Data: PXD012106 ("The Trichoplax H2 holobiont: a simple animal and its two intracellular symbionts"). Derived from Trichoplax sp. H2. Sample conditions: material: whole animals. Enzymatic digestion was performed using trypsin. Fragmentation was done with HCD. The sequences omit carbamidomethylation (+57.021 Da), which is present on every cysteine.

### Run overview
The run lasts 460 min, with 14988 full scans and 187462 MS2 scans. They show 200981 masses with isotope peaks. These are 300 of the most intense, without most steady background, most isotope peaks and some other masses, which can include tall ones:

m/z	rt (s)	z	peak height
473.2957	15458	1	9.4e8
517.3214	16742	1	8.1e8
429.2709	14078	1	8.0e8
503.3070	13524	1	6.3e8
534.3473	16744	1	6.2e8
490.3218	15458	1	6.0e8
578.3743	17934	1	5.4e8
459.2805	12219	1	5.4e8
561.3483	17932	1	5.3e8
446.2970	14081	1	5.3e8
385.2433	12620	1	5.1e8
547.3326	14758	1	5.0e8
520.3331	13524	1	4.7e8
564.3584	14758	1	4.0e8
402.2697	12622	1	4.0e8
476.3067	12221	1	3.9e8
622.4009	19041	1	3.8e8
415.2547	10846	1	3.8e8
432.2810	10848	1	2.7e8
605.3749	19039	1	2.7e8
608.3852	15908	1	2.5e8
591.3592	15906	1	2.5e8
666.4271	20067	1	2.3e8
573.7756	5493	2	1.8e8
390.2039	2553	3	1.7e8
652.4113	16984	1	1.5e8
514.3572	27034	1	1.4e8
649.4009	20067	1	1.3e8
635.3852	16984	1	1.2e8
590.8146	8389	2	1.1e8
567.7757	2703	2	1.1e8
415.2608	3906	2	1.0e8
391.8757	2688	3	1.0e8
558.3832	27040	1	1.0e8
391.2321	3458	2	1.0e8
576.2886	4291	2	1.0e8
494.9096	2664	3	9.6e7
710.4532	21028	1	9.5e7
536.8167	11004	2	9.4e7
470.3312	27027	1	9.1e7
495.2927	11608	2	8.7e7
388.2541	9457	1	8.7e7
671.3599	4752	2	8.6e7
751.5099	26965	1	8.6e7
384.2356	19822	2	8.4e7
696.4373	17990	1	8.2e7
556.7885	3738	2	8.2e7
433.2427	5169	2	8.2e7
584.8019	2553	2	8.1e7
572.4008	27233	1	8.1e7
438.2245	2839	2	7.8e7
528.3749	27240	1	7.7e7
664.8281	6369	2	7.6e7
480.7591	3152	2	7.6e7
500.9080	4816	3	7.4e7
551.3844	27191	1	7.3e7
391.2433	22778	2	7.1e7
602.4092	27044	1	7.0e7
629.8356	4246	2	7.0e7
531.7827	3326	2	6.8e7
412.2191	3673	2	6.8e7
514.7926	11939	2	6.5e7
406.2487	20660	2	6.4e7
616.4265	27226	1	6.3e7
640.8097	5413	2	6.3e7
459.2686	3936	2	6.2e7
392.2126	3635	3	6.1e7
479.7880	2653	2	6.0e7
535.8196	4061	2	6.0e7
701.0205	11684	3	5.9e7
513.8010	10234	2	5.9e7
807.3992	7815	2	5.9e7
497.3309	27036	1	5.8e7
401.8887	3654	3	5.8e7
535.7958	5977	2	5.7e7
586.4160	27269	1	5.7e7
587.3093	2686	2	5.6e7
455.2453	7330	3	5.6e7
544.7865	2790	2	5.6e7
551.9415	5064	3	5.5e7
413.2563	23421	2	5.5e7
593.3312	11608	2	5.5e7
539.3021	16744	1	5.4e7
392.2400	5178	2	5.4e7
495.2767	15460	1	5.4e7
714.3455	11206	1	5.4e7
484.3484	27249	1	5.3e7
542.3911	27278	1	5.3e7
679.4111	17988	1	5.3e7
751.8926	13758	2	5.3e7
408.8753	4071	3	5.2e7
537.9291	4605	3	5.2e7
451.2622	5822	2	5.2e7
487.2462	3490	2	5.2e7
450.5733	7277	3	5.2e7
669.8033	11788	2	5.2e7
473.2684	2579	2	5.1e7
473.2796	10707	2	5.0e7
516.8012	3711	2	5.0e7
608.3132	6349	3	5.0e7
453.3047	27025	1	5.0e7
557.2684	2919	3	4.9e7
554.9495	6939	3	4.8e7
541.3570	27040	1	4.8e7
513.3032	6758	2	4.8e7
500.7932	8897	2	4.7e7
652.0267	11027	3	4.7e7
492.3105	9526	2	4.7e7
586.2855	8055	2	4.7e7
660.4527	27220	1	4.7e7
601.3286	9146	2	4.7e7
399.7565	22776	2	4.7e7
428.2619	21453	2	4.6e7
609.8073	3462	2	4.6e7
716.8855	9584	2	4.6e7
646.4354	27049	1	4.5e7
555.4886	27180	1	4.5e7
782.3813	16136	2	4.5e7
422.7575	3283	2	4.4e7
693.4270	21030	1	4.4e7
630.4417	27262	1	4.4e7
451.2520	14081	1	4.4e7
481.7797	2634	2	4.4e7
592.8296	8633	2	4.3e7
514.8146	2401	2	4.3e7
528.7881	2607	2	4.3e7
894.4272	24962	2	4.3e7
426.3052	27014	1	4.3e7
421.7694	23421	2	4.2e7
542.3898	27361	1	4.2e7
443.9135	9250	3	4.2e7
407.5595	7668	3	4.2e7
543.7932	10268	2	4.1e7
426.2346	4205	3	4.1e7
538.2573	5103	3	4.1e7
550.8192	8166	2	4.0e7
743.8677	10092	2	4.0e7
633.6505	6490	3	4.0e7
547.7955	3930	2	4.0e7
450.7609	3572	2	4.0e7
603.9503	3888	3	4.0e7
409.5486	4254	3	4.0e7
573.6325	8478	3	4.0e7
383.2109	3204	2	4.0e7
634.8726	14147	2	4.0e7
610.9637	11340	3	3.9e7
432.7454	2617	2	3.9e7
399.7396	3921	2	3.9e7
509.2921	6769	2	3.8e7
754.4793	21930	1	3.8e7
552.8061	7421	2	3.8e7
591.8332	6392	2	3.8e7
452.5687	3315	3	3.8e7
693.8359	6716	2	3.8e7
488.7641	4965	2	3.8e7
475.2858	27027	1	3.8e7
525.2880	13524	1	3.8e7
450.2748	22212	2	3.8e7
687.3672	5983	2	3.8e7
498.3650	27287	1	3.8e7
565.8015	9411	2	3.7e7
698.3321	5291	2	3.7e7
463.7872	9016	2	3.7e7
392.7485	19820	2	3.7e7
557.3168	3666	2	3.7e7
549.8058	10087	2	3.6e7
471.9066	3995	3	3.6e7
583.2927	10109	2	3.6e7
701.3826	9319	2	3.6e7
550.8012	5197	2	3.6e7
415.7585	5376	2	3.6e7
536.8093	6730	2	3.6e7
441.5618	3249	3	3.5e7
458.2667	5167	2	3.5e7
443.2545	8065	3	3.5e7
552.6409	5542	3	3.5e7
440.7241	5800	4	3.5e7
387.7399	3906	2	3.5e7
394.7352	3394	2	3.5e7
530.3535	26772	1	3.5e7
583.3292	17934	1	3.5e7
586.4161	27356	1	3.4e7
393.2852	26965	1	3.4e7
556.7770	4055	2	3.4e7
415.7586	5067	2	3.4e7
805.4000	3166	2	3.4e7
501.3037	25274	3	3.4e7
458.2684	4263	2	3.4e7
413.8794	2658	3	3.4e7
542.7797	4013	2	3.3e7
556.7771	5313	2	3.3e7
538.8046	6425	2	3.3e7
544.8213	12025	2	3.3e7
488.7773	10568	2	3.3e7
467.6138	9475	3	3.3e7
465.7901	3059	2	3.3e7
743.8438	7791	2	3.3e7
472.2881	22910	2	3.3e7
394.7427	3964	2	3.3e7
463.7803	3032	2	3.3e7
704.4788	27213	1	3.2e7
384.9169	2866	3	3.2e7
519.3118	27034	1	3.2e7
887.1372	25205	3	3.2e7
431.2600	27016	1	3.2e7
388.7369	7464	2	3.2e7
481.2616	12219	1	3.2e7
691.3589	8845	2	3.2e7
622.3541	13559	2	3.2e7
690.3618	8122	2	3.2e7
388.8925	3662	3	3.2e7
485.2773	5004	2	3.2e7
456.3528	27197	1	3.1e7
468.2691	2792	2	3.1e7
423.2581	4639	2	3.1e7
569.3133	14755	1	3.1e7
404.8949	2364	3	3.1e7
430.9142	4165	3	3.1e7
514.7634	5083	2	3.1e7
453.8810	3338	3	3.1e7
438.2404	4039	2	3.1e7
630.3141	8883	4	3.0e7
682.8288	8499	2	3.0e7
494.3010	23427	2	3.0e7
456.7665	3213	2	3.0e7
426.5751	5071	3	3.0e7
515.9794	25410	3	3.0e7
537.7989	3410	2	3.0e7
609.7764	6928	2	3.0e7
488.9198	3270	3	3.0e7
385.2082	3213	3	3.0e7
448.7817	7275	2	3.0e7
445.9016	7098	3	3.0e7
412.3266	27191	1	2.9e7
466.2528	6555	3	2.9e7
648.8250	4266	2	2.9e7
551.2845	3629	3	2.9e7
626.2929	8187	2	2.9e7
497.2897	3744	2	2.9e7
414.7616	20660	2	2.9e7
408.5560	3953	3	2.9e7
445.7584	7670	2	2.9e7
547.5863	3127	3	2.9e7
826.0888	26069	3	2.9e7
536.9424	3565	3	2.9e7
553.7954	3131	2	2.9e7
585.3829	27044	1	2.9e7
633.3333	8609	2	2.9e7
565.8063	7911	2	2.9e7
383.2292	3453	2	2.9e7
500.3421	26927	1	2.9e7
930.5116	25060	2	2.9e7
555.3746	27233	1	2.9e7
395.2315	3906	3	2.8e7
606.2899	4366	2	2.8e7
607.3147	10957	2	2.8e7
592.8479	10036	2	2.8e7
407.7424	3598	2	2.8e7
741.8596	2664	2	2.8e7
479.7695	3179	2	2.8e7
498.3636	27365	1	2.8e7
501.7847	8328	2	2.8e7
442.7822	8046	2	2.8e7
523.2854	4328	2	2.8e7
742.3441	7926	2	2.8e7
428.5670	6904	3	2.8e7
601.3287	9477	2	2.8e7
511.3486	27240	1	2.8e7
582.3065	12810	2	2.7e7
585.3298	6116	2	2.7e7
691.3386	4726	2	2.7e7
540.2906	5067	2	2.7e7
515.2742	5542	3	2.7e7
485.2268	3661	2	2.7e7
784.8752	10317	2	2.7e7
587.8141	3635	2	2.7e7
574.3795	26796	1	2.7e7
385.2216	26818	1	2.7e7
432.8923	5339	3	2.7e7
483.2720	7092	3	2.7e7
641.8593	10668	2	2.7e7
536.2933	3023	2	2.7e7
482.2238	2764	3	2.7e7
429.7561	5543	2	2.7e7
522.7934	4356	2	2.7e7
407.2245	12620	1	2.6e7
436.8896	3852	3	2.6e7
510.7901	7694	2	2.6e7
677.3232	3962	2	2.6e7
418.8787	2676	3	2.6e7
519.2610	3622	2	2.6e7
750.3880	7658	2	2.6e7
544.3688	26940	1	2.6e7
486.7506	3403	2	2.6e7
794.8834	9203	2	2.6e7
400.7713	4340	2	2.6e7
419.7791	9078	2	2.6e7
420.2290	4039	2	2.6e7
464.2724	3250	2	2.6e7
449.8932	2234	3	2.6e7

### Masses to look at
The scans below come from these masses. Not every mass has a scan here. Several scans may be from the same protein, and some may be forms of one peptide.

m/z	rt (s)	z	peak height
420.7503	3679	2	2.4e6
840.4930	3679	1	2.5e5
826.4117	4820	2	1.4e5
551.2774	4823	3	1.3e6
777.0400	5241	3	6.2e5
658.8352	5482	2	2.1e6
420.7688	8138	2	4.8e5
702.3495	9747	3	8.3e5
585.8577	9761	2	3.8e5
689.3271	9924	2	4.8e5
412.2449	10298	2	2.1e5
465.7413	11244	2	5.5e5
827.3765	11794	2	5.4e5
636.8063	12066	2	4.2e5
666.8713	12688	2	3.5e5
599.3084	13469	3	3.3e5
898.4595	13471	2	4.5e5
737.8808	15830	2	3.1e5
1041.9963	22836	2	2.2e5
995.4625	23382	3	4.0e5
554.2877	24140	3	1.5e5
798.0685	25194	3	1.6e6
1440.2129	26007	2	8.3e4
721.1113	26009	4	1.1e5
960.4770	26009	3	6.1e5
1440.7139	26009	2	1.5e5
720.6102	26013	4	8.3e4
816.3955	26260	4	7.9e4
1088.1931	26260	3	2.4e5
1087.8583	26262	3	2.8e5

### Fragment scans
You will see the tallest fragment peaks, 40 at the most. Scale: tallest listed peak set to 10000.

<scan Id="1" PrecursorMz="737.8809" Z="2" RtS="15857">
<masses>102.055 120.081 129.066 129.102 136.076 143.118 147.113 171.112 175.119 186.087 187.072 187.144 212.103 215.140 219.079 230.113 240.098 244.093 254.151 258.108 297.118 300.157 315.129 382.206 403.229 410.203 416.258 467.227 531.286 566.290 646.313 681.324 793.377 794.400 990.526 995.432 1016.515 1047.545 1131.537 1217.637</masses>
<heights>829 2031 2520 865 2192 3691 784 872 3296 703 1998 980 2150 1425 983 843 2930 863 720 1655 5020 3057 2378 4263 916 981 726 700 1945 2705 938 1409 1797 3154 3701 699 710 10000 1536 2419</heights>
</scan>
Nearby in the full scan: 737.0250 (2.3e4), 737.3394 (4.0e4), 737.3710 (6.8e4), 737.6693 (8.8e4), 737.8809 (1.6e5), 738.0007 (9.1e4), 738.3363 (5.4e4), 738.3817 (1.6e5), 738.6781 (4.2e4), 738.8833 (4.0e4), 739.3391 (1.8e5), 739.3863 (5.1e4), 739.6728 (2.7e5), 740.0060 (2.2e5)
Best match: EQGIGPVLDYLDR (0.99)
Matched peaks: 1047.545 is y9+ | 297.118 is b3-H2O+ | 990.526 is y8+ | 143.118 is internal GI-CO | 175.119 is y1+ | 794.400 is y6+ | 240.098 is b2-H2O+ | 566.290 is y4+ | 1217.637 is y11+ | 315.129 is b3+ | 136.076 is immonium Y | 258.108 is b2+ | 681.324 is y5+ | 410.203 is b4-H2O+ | 403.229 is y3+ | 171.112 is internal GI | 230.113 is a2+ | 102.055 is a1+ | 254.151 is internal GPV | 186.087 is internal QG | 467.227 is b5-H2O+

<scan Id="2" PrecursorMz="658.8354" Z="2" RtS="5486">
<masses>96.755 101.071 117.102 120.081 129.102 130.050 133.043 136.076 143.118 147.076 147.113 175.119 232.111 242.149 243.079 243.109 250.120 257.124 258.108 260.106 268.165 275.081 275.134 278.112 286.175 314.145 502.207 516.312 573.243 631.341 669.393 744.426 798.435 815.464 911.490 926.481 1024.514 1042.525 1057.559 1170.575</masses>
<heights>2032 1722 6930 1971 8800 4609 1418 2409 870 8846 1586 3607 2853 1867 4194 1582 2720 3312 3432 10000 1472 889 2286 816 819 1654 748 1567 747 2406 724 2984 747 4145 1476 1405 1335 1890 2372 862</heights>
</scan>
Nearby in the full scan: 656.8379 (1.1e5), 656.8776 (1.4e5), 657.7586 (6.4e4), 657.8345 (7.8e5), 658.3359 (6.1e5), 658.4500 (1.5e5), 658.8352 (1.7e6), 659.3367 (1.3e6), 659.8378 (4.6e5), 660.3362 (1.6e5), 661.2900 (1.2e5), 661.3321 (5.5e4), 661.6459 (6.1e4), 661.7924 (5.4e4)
Best match: VCNQALDKLQQ (0.99)
Matched peaks: 260.106 is b2+ | 147.076 is y1+ | 130.050 is y1-NH3+ | 815.464 is y7+ | 258.108 is y2-NH3+ | 257.124 is y2-H2O+ | 744.426 is y6+ | 232.111 is a2+ | 631.341 is y5+ | 1057.559 is y9+ | 275.134 is y2+ | 1042.525 is b9+ | 242.149 is internal LQ | 101.071 is immonium Q | 314.145 is internal NQA | 243.109 is internal NQ | 516.312 is y4+ | 133.043 is immonium C(cam) | 1024.514 is b9-H2O+ | 275.081 is internal CN | 502.207 is b4+ | 798.435 is y7-NH3+ | 573.243 is b5+

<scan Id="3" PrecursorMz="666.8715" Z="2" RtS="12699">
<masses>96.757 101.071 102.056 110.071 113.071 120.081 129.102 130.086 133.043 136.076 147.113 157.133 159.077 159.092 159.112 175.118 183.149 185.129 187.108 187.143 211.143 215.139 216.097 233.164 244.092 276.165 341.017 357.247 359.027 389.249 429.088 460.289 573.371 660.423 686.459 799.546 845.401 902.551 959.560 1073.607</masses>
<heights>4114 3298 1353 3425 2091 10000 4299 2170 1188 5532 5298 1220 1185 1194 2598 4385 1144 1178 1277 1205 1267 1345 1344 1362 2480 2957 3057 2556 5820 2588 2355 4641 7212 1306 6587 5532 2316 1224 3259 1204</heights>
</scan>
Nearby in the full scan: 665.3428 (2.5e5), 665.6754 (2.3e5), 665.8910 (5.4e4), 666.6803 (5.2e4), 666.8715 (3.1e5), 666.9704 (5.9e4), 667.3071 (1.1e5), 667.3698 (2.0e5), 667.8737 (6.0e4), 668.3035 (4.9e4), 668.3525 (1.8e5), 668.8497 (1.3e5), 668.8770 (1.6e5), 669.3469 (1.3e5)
Best match: ASTNCIILAITR (0.99)
Matched peaks: 573.371 is y5+ | 686.459 is y6+ | 799.546 is y7+ | 460.289 is y4+ | 175.118 is y1+ | 959.560 is y8+ | 276.165 is y2+ | 389.249 is y3+ | 1073.607 is y9+ | 133.043 is immonium C(cam) | 159.077 is b2+

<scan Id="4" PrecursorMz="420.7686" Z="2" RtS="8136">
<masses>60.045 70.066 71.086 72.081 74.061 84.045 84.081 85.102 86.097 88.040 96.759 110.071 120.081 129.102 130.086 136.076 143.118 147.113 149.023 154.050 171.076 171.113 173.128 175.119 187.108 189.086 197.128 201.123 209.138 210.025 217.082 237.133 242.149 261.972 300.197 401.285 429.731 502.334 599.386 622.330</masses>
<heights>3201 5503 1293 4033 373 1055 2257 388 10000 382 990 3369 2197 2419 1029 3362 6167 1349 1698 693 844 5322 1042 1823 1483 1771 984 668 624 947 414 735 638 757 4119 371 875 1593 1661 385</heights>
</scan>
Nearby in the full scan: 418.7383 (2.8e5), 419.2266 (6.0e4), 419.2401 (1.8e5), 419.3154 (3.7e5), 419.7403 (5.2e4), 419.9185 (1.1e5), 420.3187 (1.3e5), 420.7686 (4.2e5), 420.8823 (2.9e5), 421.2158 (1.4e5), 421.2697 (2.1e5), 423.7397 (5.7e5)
Best match: GLAPTIIR (0.99)
Matched peaks: 86.097 is immonium L/I | 143.118 is a2+ | 70.066 is immonium P | 171.113 is b2+ | 300.197 is y5++ | 175.119 is y1+ | 599.386 is y5+ | 502.334 is y4+ | 242.149 is b3+ | 74.061 is immonium T | 401.285 is y3+

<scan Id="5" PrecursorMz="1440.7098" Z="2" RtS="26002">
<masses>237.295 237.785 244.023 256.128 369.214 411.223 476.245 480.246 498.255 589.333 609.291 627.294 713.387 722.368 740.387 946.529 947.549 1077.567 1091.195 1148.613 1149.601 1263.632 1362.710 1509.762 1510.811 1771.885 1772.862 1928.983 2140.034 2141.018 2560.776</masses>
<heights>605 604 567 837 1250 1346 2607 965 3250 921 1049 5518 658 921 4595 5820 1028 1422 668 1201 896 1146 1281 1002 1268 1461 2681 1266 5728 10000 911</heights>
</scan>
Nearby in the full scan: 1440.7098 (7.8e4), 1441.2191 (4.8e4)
Best match: SPALEELPDGVFDFVDAMPFLIEATR picked at isotope +1 (0.99)
Matched peaks: 946.529 is y8+ | 2140.034 is y19+ | 627.294 is b6+ | 740.387 is b7+ | 498.255 is b5+ | 476.245 is y4+ | 1771.885 is y15+ | 1077.567 is y9+ | 411.223 is internal PALE | 1362.710 is y12+ | 369.214 is b4+ | 1148.613 is y10+ | 1263.632 is y11+ | 609.291 is b6-H2O+ | 1509.762 is y13+ | 480.246 is b5-H2O+ | 589.333 is y5+ | 722.368 is b7-H2O+ | 256.128 is b3+

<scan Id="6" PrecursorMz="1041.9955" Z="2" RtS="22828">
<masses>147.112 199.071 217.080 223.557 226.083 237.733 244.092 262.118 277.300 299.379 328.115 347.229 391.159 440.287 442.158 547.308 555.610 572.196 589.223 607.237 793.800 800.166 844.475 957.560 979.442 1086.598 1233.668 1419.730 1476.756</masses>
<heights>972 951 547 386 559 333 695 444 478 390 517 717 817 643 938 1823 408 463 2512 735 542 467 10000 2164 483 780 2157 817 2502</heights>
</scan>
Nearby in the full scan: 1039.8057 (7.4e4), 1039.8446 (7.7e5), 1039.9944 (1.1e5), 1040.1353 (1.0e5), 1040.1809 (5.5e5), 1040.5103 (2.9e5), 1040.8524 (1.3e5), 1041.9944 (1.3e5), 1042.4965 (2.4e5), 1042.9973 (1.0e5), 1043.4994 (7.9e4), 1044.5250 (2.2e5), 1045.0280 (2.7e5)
Best match: ESENFGGEFEIPSIAESLK (0.99)
Matched peaks: 844.475 is y8+ | 589.223 is b5-H2O+ | 1476.756 is y14+ | 957.560 is y9+ | 1233.668 is y11+ | 547.308 is y5+ | 147.112 is y1+ | 199.071 is b2-H2O+ | 442.158 is b4-H2O+ | 391.159 is internal ENF | 1419.730 is y13+ | 1086.598 is y10+ | 607.237 is b5+ | 347.229 is y3+ | 244.092 is internal EN | 226.083 is internal EN-H2O | 217.080 is b2+ | 328.115 is b3-H2O+ | 262.118 is internal NF

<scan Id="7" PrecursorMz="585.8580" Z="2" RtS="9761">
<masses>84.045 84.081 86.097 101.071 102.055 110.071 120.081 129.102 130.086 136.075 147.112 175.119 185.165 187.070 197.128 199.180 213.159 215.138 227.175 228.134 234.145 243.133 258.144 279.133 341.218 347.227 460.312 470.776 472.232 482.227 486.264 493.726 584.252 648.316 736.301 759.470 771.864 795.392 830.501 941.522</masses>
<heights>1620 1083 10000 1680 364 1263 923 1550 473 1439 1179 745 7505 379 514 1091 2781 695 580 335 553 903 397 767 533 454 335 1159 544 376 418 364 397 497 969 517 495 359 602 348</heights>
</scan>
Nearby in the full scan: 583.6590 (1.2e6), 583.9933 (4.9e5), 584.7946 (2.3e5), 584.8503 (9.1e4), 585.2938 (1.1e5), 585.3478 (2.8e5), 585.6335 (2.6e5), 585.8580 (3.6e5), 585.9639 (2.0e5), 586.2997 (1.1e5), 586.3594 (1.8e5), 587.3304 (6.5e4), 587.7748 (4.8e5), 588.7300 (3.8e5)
Best match: LVQAGEIIISK (0.99)
Matched peaks: 86.097 is immonium L/I | 185.165 is a2+ | 213.159 is b2+ | 101.071 is immonium Q | 84.045 is immonium E-H2O | 129.102 is y1-H2O+ | 147.112 is y1+ | 470.776 is y9-H2O++ | 199.180 is internal II-CO | 84.081 is immonium K-NH3 | 243.133 is internal EI | 215.138 is internal EI-CO | 830.501 is y8+ | 227.175 is internal II | 234.145 is y2+ | 341.218 is b3+ | 130.086 is y1-NH3+ | 347.227 is y3+ | 187.070 is internal GE | 102.055 is immonium E | 941.522 is y9-NH3+ | 460.312 is y4+ | 228.134 is internal VQ

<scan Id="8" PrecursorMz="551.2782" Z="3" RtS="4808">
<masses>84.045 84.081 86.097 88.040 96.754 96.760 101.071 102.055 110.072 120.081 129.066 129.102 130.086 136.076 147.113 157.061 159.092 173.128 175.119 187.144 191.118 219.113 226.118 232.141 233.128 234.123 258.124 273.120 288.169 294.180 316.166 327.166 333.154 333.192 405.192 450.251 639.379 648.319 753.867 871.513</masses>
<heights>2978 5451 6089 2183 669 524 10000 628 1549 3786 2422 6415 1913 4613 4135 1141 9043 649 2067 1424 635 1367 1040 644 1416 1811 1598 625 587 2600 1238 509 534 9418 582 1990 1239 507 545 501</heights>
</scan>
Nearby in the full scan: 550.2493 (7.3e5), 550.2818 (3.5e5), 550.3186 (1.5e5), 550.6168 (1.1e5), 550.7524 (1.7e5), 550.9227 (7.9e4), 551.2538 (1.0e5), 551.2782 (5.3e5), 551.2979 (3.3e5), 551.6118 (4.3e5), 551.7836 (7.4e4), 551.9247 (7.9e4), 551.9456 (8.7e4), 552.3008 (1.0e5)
Best match: GAQGSVYLVEDKEEK (0.90)
Matched peaks: 101.071 is a2+ | 129.102 is y1-H2O+ | 86.097 is immonium L/I | 84.081 is immonium K-NH3 | 136.076 is immonium Y | 147.113 is y1+ | 84.045 is immonium E-H2O | 129.066 is b2+ | 88.040 is immonium D | 130.086 is y1-NH3+ | 102.055 is immonium E | 273.120 is internal QGS | 405.192 is y3+ | 753.867 is y13-NH3++ | 648.319 is y5+

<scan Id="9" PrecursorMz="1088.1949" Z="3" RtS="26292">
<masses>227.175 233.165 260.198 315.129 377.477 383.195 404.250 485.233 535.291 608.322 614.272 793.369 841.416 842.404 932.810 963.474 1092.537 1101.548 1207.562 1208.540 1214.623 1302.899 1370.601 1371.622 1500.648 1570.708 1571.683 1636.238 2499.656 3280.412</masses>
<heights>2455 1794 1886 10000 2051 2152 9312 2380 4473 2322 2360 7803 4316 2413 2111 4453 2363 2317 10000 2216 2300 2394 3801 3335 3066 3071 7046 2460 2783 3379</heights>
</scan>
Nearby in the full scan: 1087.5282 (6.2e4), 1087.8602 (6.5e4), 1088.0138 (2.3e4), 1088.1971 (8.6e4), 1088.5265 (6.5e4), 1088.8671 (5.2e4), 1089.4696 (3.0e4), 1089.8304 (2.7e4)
Best match: NAEVAENIFLLFSELAEYDEGIEEMGSLK picked at isotope +2 (0.99)
Matched peaks: 315.129 is b3+ | 1207.562 is y11+ | 404.250 is y4+ | 793.369 is y7+ | 535.291 is y5+ | 963.474 is y9+ | 841.416 is b8+ | 1370.601 is y12+ | 1570.708 is y14+ | 227.175 is internal LL | 842.404 is y15++ | 485.233 is b5+ | 1092.537 is y10+ | 614.272 is b6+ | 1101.548 is b10+ | 1214.623 is b11+ | 260.198 is y2+

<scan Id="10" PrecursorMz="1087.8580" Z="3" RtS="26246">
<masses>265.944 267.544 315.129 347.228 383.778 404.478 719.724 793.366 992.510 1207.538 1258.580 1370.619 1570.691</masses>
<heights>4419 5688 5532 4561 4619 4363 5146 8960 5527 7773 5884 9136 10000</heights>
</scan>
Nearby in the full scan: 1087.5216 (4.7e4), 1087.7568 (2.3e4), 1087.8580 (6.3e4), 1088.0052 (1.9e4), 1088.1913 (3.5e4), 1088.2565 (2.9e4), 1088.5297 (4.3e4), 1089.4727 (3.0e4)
Best match: NAEVAENIFLLFSELAEYDEGIEEMGSLK picked at isotope +1 (0.60)
Matched peaks: 1570.691 is y14+ | 1370.619 is y12+ | 793.366 is y7+ | 1207.538 is y11+ | 315.129 is b3+ | 347.228 is y3+

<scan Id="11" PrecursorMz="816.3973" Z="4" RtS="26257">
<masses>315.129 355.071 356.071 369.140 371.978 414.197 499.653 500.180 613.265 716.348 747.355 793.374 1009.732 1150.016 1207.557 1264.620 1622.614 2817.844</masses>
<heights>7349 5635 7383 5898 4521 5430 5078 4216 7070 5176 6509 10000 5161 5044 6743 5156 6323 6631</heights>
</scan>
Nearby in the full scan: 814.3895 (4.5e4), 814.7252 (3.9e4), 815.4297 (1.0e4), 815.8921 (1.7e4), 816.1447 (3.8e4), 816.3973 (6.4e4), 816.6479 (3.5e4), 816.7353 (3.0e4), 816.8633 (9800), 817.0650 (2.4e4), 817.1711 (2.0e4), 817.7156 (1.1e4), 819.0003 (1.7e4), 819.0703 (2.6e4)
Best match: NAEVAENIFLLFSELAEYDEGIEEMGSLK picked at isotope +2 (0.60)
Matched peaks: 793.374 is y7+ | 315.129 is b3+ | 1207.557 is y11+ | 414.197 is b4+

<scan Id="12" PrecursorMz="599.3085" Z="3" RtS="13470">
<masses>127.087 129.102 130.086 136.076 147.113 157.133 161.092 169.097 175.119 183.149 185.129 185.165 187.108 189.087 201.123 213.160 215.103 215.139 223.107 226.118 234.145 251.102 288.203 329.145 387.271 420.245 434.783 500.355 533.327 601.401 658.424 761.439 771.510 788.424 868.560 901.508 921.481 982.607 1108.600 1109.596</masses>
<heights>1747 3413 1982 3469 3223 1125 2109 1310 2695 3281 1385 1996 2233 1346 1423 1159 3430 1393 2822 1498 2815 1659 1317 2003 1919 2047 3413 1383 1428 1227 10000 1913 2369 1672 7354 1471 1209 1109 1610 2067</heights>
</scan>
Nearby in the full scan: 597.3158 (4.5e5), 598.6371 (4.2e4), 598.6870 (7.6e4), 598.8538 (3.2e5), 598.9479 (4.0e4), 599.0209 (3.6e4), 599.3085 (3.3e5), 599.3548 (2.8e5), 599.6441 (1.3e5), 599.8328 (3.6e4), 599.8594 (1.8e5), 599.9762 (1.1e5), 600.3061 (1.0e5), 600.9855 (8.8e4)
Best match: TSSVQALTSCDLLSVSK (0.99)
Matched peaks: 129.102 is y1-H2O+ | 147.113 is y1+ | 234.145 is y2+ | 161.092 is a2+ | 420.245 is y4+ | 130.086 is y1-NH3+ | 761.439 is y7+ | 533.327 is y5+ | 189.087 is b2+

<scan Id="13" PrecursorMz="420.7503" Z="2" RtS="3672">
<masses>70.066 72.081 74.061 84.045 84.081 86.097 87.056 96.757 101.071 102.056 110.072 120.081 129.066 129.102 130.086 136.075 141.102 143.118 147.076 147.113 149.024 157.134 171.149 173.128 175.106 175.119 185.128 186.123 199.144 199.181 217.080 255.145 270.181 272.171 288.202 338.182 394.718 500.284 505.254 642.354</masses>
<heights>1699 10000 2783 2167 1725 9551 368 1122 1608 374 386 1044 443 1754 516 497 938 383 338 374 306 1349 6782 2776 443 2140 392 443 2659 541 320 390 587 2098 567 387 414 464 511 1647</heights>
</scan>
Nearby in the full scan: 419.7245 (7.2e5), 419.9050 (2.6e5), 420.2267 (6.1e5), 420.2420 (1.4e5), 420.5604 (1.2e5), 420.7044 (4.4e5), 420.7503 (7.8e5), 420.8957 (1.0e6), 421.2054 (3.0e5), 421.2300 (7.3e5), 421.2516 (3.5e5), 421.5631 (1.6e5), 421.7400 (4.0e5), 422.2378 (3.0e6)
Best match: VVAAVEPR (0.99)
Matched peaks: 72.081 is immonium V | 171.149 is a2+ | 199.144 is b2+ | 84.045 is immonium E-H2O | 175.119 is y1+ | 272.171 is y2+ | 70.066 is immonium P | 642.354 is y6+ | 270.181 is b3+ | 500.284 is y4+ | 255.145 is y2-NH3+ | 102.056 is immonium E

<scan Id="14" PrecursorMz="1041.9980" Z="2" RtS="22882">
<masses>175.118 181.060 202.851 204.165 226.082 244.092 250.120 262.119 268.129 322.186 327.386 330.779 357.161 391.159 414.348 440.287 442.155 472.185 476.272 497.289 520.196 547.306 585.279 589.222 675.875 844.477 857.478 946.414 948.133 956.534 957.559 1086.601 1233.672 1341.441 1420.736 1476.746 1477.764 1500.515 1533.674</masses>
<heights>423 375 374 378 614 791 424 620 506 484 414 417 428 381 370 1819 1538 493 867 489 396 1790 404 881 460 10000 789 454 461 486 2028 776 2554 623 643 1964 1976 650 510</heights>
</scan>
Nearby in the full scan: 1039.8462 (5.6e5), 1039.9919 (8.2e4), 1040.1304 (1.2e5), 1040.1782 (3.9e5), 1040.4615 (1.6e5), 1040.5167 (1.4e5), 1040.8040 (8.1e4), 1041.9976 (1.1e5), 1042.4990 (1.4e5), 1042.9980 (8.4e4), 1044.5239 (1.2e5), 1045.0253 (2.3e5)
The same precursor as scan 6. Recurring here: scan 6's y5+, y8+, y9+, y10+, y11+ and y14+.
Best match: ESENFGGEFEIPSIAESLK (0.90)
Matched peaks: 844.477 is y8+ | 1233.672 is y11+ | 957.559 is y9+ | 1476.746 is y14+ | 547.306 is y5+ | 442.155 is b4-H2O+ | 589.222 is b5-H2O+ | 476.272 is y4+ | 244.092 is internal EN | 1086.601 is y10+ | 262.119 is internal NF | 226.082 is internal EN-H2O | 391.159 is internal ENF

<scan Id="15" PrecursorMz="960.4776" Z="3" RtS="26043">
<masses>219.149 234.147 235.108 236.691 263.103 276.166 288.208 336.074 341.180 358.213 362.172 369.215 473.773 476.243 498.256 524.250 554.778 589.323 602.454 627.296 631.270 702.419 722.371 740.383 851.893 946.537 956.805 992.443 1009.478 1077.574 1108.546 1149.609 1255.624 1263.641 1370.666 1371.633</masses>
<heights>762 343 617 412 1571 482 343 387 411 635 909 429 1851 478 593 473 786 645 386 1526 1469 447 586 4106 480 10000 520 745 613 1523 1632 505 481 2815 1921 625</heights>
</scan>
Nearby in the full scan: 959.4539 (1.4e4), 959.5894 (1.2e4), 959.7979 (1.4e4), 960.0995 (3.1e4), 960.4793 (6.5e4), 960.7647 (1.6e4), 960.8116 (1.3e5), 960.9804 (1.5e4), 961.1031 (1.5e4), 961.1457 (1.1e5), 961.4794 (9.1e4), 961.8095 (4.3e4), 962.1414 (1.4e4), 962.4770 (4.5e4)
Best match: SPALEELPDGVFDFVDAMPFLIEATR (0.99)
Matched peaks: 946.537 is y8+ | 740.383 is b7+ | 1263.641 is y11+ | 1370.666 is b13+ | 473.773 is y8++ | 1108.546 is b11+ | 263.103 is internal FD | 627.296 is b6+ | 1077.574 is y9+ | 631.270 is internal PDGVFD | 362.172 is internal VFD | 589.323 is y5+ | 358.213 is internal PFL | 235.108 is internal FD-CO | 1009.478 is b10+ | 498.256 is b5+ | 722.371 is b7-H2O+ | 276.166 is y2+ | 1255.624 is b12+ | 476.243 is y4+ | 702.419 is y6+ | 369.215 is b4+

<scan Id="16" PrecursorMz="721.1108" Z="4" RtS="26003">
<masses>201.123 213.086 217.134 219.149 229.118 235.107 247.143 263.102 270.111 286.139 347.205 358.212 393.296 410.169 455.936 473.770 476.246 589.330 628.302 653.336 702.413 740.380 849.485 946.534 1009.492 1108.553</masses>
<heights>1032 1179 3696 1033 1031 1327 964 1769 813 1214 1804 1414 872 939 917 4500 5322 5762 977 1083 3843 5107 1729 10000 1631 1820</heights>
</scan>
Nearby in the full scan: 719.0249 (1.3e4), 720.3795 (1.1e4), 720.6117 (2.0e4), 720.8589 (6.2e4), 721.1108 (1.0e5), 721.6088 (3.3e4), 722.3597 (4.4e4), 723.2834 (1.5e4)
Best match: SPALEELPDGVFDFVDAMPFLIEATR picked at isotope +2 (0.90)
Matched peaks: 946.534 is y8+ | 589.330 is y5+ | 476.246 is y4+ | 740.380 is b7+ | 473.770 is y8++ | 702.413 is y6+ | 1108.553 is b11+ | 347.205 is y3+ | 263.102 is internal FD | 849.485 is y7+ | 1009.492 is b10+ | 358.212 is internal PFL | 235.107 is internal FD-CO | 286.139 is internal VDA | 213.086 is internal PD | 219.149 is internal VF-CO | 247.143 is internal VF | 410.169 is internal FDF | 270.111 is internal PDG

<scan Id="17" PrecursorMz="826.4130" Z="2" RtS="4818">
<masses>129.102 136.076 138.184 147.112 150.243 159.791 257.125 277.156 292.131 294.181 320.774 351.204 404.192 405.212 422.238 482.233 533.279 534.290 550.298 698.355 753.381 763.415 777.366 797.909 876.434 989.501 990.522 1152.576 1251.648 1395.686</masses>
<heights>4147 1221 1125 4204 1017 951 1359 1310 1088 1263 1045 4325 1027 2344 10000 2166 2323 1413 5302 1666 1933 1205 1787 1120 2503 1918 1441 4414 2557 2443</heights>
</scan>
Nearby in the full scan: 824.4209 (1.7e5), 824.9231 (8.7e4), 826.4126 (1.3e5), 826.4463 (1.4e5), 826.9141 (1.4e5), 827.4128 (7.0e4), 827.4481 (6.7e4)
Best match: GAQGSVYLVEDKEEK (0.99)
Matched peaks: 1152.576 is y9+ | 147.112 is y1+ | 129.102 is y1-H2O+ | 1251.648 is y10+ | 876.434 is y7+ | 1395.686 is y12+ | 482.233 is b6-H2O+ | 753.381 is y13-H2O++ | 989.501 is y8+ | 777.366 is y6+ | 698.355 is y12++ | 257.125 is b3+ | 277.156 is internal YL | 136.076 is immonium Y | 797.909 is y14++

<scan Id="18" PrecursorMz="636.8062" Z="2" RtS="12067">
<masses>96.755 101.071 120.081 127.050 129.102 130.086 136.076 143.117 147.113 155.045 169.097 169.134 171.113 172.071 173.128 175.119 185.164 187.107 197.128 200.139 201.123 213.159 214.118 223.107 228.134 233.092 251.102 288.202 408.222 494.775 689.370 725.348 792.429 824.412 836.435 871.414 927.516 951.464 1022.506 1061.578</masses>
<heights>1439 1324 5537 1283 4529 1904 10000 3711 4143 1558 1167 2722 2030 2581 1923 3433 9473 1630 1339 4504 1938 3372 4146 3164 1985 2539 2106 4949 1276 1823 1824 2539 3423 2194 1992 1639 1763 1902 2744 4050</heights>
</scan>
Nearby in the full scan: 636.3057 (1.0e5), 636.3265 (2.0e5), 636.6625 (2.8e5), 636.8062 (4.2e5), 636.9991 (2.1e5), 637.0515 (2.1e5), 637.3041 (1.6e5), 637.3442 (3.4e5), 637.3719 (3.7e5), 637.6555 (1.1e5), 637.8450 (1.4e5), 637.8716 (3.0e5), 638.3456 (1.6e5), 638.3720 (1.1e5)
Best match: YSADFCQLIR (0.99)
Matched peaks: 136.076 is immonium Y | 120.081 is immonium F | 288.202 is y2+ | 175.119 is y1+ | 223.107 is a2+ | 1022.506 is y8+ | 233.092 is b2-H2O+ | 251.102 is b2+ | 836.435 is y6+ | 951.464 is y7+ | 689.370 is y5+ | 101.071 is immonium Q

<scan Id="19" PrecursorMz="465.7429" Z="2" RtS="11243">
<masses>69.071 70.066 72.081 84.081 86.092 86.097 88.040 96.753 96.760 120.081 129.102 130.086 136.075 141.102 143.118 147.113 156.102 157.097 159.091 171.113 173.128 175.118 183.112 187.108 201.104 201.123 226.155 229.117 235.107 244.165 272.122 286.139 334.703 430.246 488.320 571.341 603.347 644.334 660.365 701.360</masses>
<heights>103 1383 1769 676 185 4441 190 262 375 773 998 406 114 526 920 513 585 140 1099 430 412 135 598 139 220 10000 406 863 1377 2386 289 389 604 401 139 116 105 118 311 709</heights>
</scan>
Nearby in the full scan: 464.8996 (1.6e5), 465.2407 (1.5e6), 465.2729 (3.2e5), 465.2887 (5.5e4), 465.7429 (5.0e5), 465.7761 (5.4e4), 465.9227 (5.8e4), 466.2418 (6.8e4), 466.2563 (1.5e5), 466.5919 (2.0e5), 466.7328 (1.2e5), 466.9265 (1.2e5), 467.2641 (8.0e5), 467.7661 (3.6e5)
Best match: DIGVDWPK picked at isotope +1 (0.35); SLLEEDPK (0.30)
Another sequence also explains some of the peaks.
Matched peaks for the leading candidate: 201.123 is a2+ | 86.097 is immonium L/I | 244.165 is y2+ | 72.081 is immonium V | 70.066 is immonium P | 159.091 is immonium W | 129.102 is y1-H2O+ | 143.118 is internal IG-CO | 229.117 is b2+ | 701.360 is y6+ | 84.081 is immonium K-NH3 | 147.113 is y1+ | 171.113 is internal IG | 130.086 is y1-NH3+ | 226.155 is y2-H2O+ | 430.246 is y3+ | 286.139 is b3+ | 272.122 is internal GVD | 88.040 is a1+ | 157.097 is internal GV | 644.334 is y5+

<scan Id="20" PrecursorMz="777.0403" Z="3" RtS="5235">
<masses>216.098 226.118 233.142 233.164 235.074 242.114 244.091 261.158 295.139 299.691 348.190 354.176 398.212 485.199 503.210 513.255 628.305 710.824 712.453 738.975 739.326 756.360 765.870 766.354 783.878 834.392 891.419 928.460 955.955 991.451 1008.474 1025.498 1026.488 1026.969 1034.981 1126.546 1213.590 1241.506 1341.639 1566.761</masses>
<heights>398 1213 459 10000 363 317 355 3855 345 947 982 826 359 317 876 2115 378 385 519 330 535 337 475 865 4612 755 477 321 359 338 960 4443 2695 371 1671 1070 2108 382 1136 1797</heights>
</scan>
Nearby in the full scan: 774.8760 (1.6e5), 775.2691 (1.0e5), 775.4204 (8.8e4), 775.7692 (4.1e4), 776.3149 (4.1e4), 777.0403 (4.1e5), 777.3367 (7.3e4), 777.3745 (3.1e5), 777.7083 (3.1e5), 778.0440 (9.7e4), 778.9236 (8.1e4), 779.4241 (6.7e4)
Best match: FISAENTPQGASTPTAQETHNK (0.99)
Matched peaks: 233.164 is a2+ | 783.878 is y15++ | 1025.498 is y9+ | 261.158 is b2+ | 1026.488 is b20-NH3++ | 513.255 is y9++ | 1213.590 is y11+ | 1566.761 is y15+ | 1034.981 is b20++ | 226.118 is internal PQ | 1341.639 is y13+ | 1126.546 is y10+ | 348.190 is b3+ | 1008.474 is y9-NH3+ | 354.176 is internal PQGA | 834.392 is y16++ | 739.326 is y6-NH3+ | 891.419 is y17++ | 216.098 is internal NT | 628.305 is y5+ | 398.212 is y3+ | 955.955 is y18++ | 244.091 is internal EN | 991.451 is y19++ | 756.360 is y6+ | 928.460 is y8+

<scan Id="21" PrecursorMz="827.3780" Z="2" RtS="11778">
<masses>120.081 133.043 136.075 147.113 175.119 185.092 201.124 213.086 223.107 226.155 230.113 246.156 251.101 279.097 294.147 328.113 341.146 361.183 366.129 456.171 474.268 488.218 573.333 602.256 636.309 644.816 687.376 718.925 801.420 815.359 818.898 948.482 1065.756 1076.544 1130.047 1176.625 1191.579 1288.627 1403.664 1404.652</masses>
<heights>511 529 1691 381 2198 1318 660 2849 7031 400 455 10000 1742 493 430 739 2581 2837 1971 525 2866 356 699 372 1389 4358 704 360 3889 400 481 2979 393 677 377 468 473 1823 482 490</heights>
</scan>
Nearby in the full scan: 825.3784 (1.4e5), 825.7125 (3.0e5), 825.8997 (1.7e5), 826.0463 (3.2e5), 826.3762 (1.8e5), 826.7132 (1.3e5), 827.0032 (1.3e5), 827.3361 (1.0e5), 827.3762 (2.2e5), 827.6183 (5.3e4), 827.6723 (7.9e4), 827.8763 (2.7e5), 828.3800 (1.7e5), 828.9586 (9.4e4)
Best match: SYDPDQFNNVIDAR (0.99)
Matched peaks: 246.156 is y2+ | 223.107 is a2+ | 644.816 is y11++ | 801.420 is y7+ | 948.482 is y8+ | 474.268 is y4+ | 213.086 is internal DP | 361.183 is y3+ | 341.146 is internal PDQ | 175.119 is y1+ | 366.129 is b3+ | 1288.627 is y11+ | 251.101 is b2+ | 136.075 is immonium Y | 636.309 is y11-NH3++ | 185.092 is internal DP-CO | 328.113 is internal DPD | 687.376 is y6+ | 573.333 is y5+ | 1076.544 is y9+ | 456.171 is internal DPDQ | 120.081 is immonium F | 279.097 is internal YD | 1403.664 is y12+ | 1191.579 is y10+ | 602.256 is internal PDQFN

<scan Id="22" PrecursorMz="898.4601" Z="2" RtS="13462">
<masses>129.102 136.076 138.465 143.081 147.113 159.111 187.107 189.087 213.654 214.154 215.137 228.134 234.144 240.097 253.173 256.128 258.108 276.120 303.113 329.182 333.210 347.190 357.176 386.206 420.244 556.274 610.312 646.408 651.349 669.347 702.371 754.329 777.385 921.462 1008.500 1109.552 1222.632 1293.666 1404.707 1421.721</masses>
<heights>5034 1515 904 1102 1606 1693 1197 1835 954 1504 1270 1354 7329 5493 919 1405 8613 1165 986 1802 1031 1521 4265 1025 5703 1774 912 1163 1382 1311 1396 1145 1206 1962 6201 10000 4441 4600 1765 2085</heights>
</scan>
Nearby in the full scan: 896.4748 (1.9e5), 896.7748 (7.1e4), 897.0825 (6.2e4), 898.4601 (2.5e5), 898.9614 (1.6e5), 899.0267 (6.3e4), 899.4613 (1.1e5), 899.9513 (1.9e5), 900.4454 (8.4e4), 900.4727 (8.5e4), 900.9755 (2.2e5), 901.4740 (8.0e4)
The same neutral mass as scan 12, in a different charge state and at about the same time. Recurring here: scan 12's b2+, y1+, y2+ and y4+.
Best match: TSSVQALTSCDLLSVSK (0.99)
Matched peaks: 1109.552 is y10+ | 258.108 is b3-H2O+ | 234.144 is y2+ | 1008.500 is y9+ | 420.244 is y4+ | 129.102 is y1-H2O+ | 1293.666 is y12+ | 1222.632 is y11+ | 357.176 is b4-H2O+ | 1421.721 is y13+ | 921.462 is y8+ | 189.087 is b2+ | 556.274 is b6-H2O+ | 1404.707 is y13-NH3+ | 159.111 is internal SV-CO | 147.113 is y1+ | 702.371 is y13-H2O++ | 228.134 is internal VQ | 669.347 is b7-H2O+ | 215.137 is internal LT | 187.107 is internal SV | 276.120 is b3+ | 646.408 is y6+ | 333.210 is y3+

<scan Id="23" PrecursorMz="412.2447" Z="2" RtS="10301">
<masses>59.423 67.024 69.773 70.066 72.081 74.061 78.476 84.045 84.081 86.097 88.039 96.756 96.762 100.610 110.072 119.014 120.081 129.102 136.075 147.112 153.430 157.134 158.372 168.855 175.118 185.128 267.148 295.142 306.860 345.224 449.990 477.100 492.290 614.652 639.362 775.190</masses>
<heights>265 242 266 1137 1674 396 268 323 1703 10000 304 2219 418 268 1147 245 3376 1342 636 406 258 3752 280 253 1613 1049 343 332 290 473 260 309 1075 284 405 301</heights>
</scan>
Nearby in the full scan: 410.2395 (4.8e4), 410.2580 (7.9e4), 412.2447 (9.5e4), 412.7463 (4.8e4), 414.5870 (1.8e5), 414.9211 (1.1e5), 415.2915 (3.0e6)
Best match: AIFFVAR (0.90)
Matched peaks: 86.097 is immonium L/I | 157.134 is a2+ | 120.081 is immonium F | 72.081 is immonium V | 175.118 is y1+ | 492.290 is y4+ | 185.128 is b2+ | 345.224 is y3+ | 639.362 is y5+ | 267.148 is internal FF-CO | 295.142 is internal FF

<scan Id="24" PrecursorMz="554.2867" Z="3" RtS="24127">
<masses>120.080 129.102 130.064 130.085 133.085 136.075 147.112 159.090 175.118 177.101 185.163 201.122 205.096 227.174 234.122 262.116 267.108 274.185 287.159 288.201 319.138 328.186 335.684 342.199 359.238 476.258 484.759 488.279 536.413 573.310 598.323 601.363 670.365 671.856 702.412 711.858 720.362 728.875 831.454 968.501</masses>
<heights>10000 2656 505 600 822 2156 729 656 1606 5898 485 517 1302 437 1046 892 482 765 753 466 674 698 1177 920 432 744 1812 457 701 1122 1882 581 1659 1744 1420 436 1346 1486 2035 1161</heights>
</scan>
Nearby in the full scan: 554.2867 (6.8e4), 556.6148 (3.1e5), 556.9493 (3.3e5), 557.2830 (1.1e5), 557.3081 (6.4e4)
Best match: GFNFGGLHETLEAIR (0.99)
Matched peaks: 120.080 is immonium F | 177.101 is a2+ | 831.454 is y7+ | 598.323 is y11++ | 484.759 is y8++ | 671.856 is y12++ | 175.118 is y1+ | 728.875 is y13++ | 702.412 is y6+ | 720.362 is y13-NH3++ | 205.096 is b2+ | 968.501 is y8+ | 234.122 is internal FN-CO | 262.116 is internal FN | 319.138 is b3+ | 601.363 is y5+ | 267.108 is internal HE | 288.201 is y2+ | 488.279 is y4+ | 359.238 is y3+

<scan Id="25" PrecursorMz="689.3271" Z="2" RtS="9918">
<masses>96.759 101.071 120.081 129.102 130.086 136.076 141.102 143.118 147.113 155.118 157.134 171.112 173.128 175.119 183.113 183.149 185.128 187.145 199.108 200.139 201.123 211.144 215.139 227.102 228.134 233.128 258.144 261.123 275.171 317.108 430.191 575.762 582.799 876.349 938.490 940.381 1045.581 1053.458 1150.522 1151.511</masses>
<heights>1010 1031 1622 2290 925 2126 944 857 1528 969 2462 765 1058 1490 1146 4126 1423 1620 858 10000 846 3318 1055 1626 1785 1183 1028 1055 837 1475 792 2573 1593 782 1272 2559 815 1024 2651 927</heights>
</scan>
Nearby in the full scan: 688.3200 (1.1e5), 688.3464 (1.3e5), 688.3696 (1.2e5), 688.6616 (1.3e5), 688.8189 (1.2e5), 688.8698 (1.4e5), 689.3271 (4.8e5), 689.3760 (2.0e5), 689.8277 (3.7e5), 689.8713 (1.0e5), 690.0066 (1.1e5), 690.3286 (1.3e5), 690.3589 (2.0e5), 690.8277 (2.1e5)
Best match: NIPLFENCDQK (0.99)
Matched peaks: 200.139 is a2+ | 1150.522 is y9+ | 575.762 is y9++ | 940.381 is y7+ | 129.102 is y1-H2O+ | 228.134 is b2+ | 120.081 is immonium F | 147.113 is y1+ | 101.071 is immonium Q | 258.144 is y2-NH3+ | 1053.458 is y8+ | 130.086 is y1-NH3+ | 275.171 is y2+

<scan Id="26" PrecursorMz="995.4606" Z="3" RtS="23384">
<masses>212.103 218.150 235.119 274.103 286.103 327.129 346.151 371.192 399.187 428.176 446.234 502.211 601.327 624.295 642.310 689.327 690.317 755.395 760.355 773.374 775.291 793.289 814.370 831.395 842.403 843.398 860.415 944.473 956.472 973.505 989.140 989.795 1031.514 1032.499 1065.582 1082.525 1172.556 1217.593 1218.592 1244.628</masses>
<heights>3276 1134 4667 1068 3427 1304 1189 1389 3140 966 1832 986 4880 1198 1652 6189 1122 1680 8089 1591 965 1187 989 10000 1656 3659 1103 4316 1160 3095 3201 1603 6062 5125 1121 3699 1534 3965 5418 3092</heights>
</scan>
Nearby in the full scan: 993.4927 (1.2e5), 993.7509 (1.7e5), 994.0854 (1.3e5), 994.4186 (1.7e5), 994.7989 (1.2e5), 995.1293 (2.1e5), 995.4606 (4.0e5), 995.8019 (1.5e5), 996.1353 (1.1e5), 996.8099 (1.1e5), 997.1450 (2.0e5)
Best match: AFPNDTTIISNCCSALWSLAANENNAK picked at isotope +2 (0.55); AFPNDTTIISN[Deamidated]CCSALWSLAANENNAK picked at isotope +1 (0.30)
A deamidated peptide is hard to tell from a heavier isotope of the unmodified one.
Matched peaks for the leading candidate: 831.395 is y8+ | 760.355 is y7+ | 689.327 is y6+ | 1031.514 is y10+ | 1218.592 is y11+ iso1 | 944.473 is y9+ | 1217.593 is y11+ | 843.398 is b8-NH3+ | 212.103 is internal PN | 973.505 is b9+ | 446.234 is y4+ | 842.403 is b8-H2O+ | 642.310 is internal PNDTTI | 327.129 is internal PND | 956.472 is b9-NH3+ | 218.150 is y2+ | 860.415 is b8+ | 814.370 is y8-NH3+ | 428.176 is internal PNDT

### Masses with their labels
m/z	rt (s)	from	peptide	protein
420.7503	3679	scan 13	VVAAVEPR	Cyclic nucleotide-binding domain-containing protein (B3RV15)
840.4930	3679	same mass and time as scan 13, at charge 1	VVAAVEPR	Cyclic nucleotide-binding domain-containing protein (B3RV15)
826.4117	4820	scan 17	GAQGSVYLVEDKEEK	Serine/threonine kinase-like domain-containing protein STKLD1 (B3RNI9)
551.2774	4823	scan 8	GAQGSVYLVEDKEEK	Serine/threonine kinase-like domain-containing protein STKLD1 (B3RNI9)
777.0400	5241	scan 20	FISAENTPQGASTPTAQETHNK	Cyclic nucleotide-binding domain-containing protein (B3RV15)
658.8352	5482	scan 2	VCNQALDKLQQ	Serine/threonine kinase-like domain-containing protein STKLD1 (B3RNI9)
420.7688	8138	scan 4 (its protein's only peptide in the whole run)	GLAPTIIR	Uncharacterized protein (B3RXC4) (rests on one peptide)
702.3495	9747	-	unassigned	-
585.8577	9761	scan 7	LVQAGEIIISK	Cyclic nucleotide-binding domain-containing protein (B3RV15)
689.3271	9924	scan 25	NIPLFENCDQK	Cyclic nucleotide-binding domain-containing protein (B3RV15)
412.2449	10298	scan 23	AIFFVAR	Cyclic nucleotide-binding domain-containing protein (B3RV15)
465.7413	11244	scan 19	DIGVDWPK picked at isotope +1 (only a guess)	Death domain-containing protein (B3SB17), if the peptide is right
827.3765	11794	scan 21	SYDPDQFNNVIDAR	Cyclic nucleotide-binding domain-containing protein (B3RV15)
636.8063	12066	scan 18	YSADFCQLIR	Serine/threonine kinase-like domain-containing protein STKLD1 (B3RNI9)
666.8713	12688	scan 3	ASTNCIILAITR	Cyclic nucleotide-binding domain-containing protein (B3RV15)
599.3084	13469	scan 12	TSSVQALTSCDLLSVSK	Cyclic nucleotide-binding domain-containing protein (B3RV15)
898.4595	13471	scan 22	TSSVQALTSCDLLSVSK	Cyclic nucleotide-binding domain-containing protein (B3RV15)
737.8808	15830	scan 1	EQGIGPVLDYLDR	Serine/threonine kinase-like domain-containing protein STKLD1 (B3RNI9)
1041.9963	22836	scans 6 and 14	ESENFGGEFEIPSIAESLK	Cyclic nucleotide-binding domain-containing protein (B3RV15)
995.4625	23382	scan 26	AFPNDTTIISNCCSALWSLAANENNAK picked at isotope +2 (uncertain)	Serine/threonine kinase-like domain-containing protein STKLD1 (B3RNI9)
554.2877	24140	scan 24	GFNFGGLHETLEAIR	Cyclic nucleotide-binding domain-containing protein (B3RV15)
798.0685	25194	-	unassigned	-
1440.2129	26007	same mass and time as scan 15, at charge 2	SPALEELPDGVFDFVDAMPFLIEATR	Cyclic nucleotide-binding domain-containing protein (B3RV15)
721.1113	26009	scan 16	SPALEELPDGVFDFVDAMPFLIEATR picked at isotope +2	Cyclic nucleotide-binding domain-containing protein (B3RV15)
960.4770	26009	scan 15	SPALEELPDGVFDFVDAMPFLIEATR	Cyclic nucleotide-binding domain-containing protein (B3RV15)
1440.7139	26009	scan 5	SPALEELPDGVFDFVDAMPFLIEATR picked at isotope +1	Cyclic nucleotide-binding domain-containing protein (B3RV15)
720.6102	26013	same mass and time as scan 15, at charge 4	SPALEELPDGVFDFVDAMPFLIEATR	Cyclic nucleotide-binding domain-containing protein (B3RV15)
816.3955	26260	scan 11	NAEVAENIFLLFSELAEYDEGIEEMGSLK picked at isotope +2 (uncertain)	Serine/threonine kinase-like domain-containing protein STKLD1 (B3RNI9), if the peptide is right
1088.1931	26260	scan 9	NAEVAENIFLLFSELAEYDEGIEEMGSLK picked at isotope +2	Serine/threonine kinase-like domain-containing protein STKLD1 (B3RNI9)
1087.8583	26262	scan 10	NAEVAENIFLLFSELAEYDEGIEEMGSLK picked at isotope +1 (uncertain)	Serine/threonine kinase-like domain-containing protein STKLD1 (B3RNI9), if the peptide is right

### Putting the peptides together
- Scans 1, 2, 8, 9, 17, 18 and 26: 6 peptides of Serine/threonine kinase-like domain-containing protein STKLD1 (TRIADDRAFT_63635, B3RNI9, Trichoplax adhaerens). These scans cover residues 13-27, 186-195, 242-254, 381-407, 518-546 and 567-577 of its 577 residues. Scans 10 and 11 may belong here too.
- Scans 3, 5, 6, 7, 12, 13, 14, 15, 16, 20, 21, 22, 23, 24 and 25: 11 peptides of Cyclic nucleotide-binding domain-containing protein (TRIADDRAFT_55492, B3RV15, Trichoplax adhaerens). These scans cover residues 50-63, 66-87, 102-116, 148-173, 179-186, 203-209, 249-260, 295-324, 337-347 and 404-420 of its 443 residues.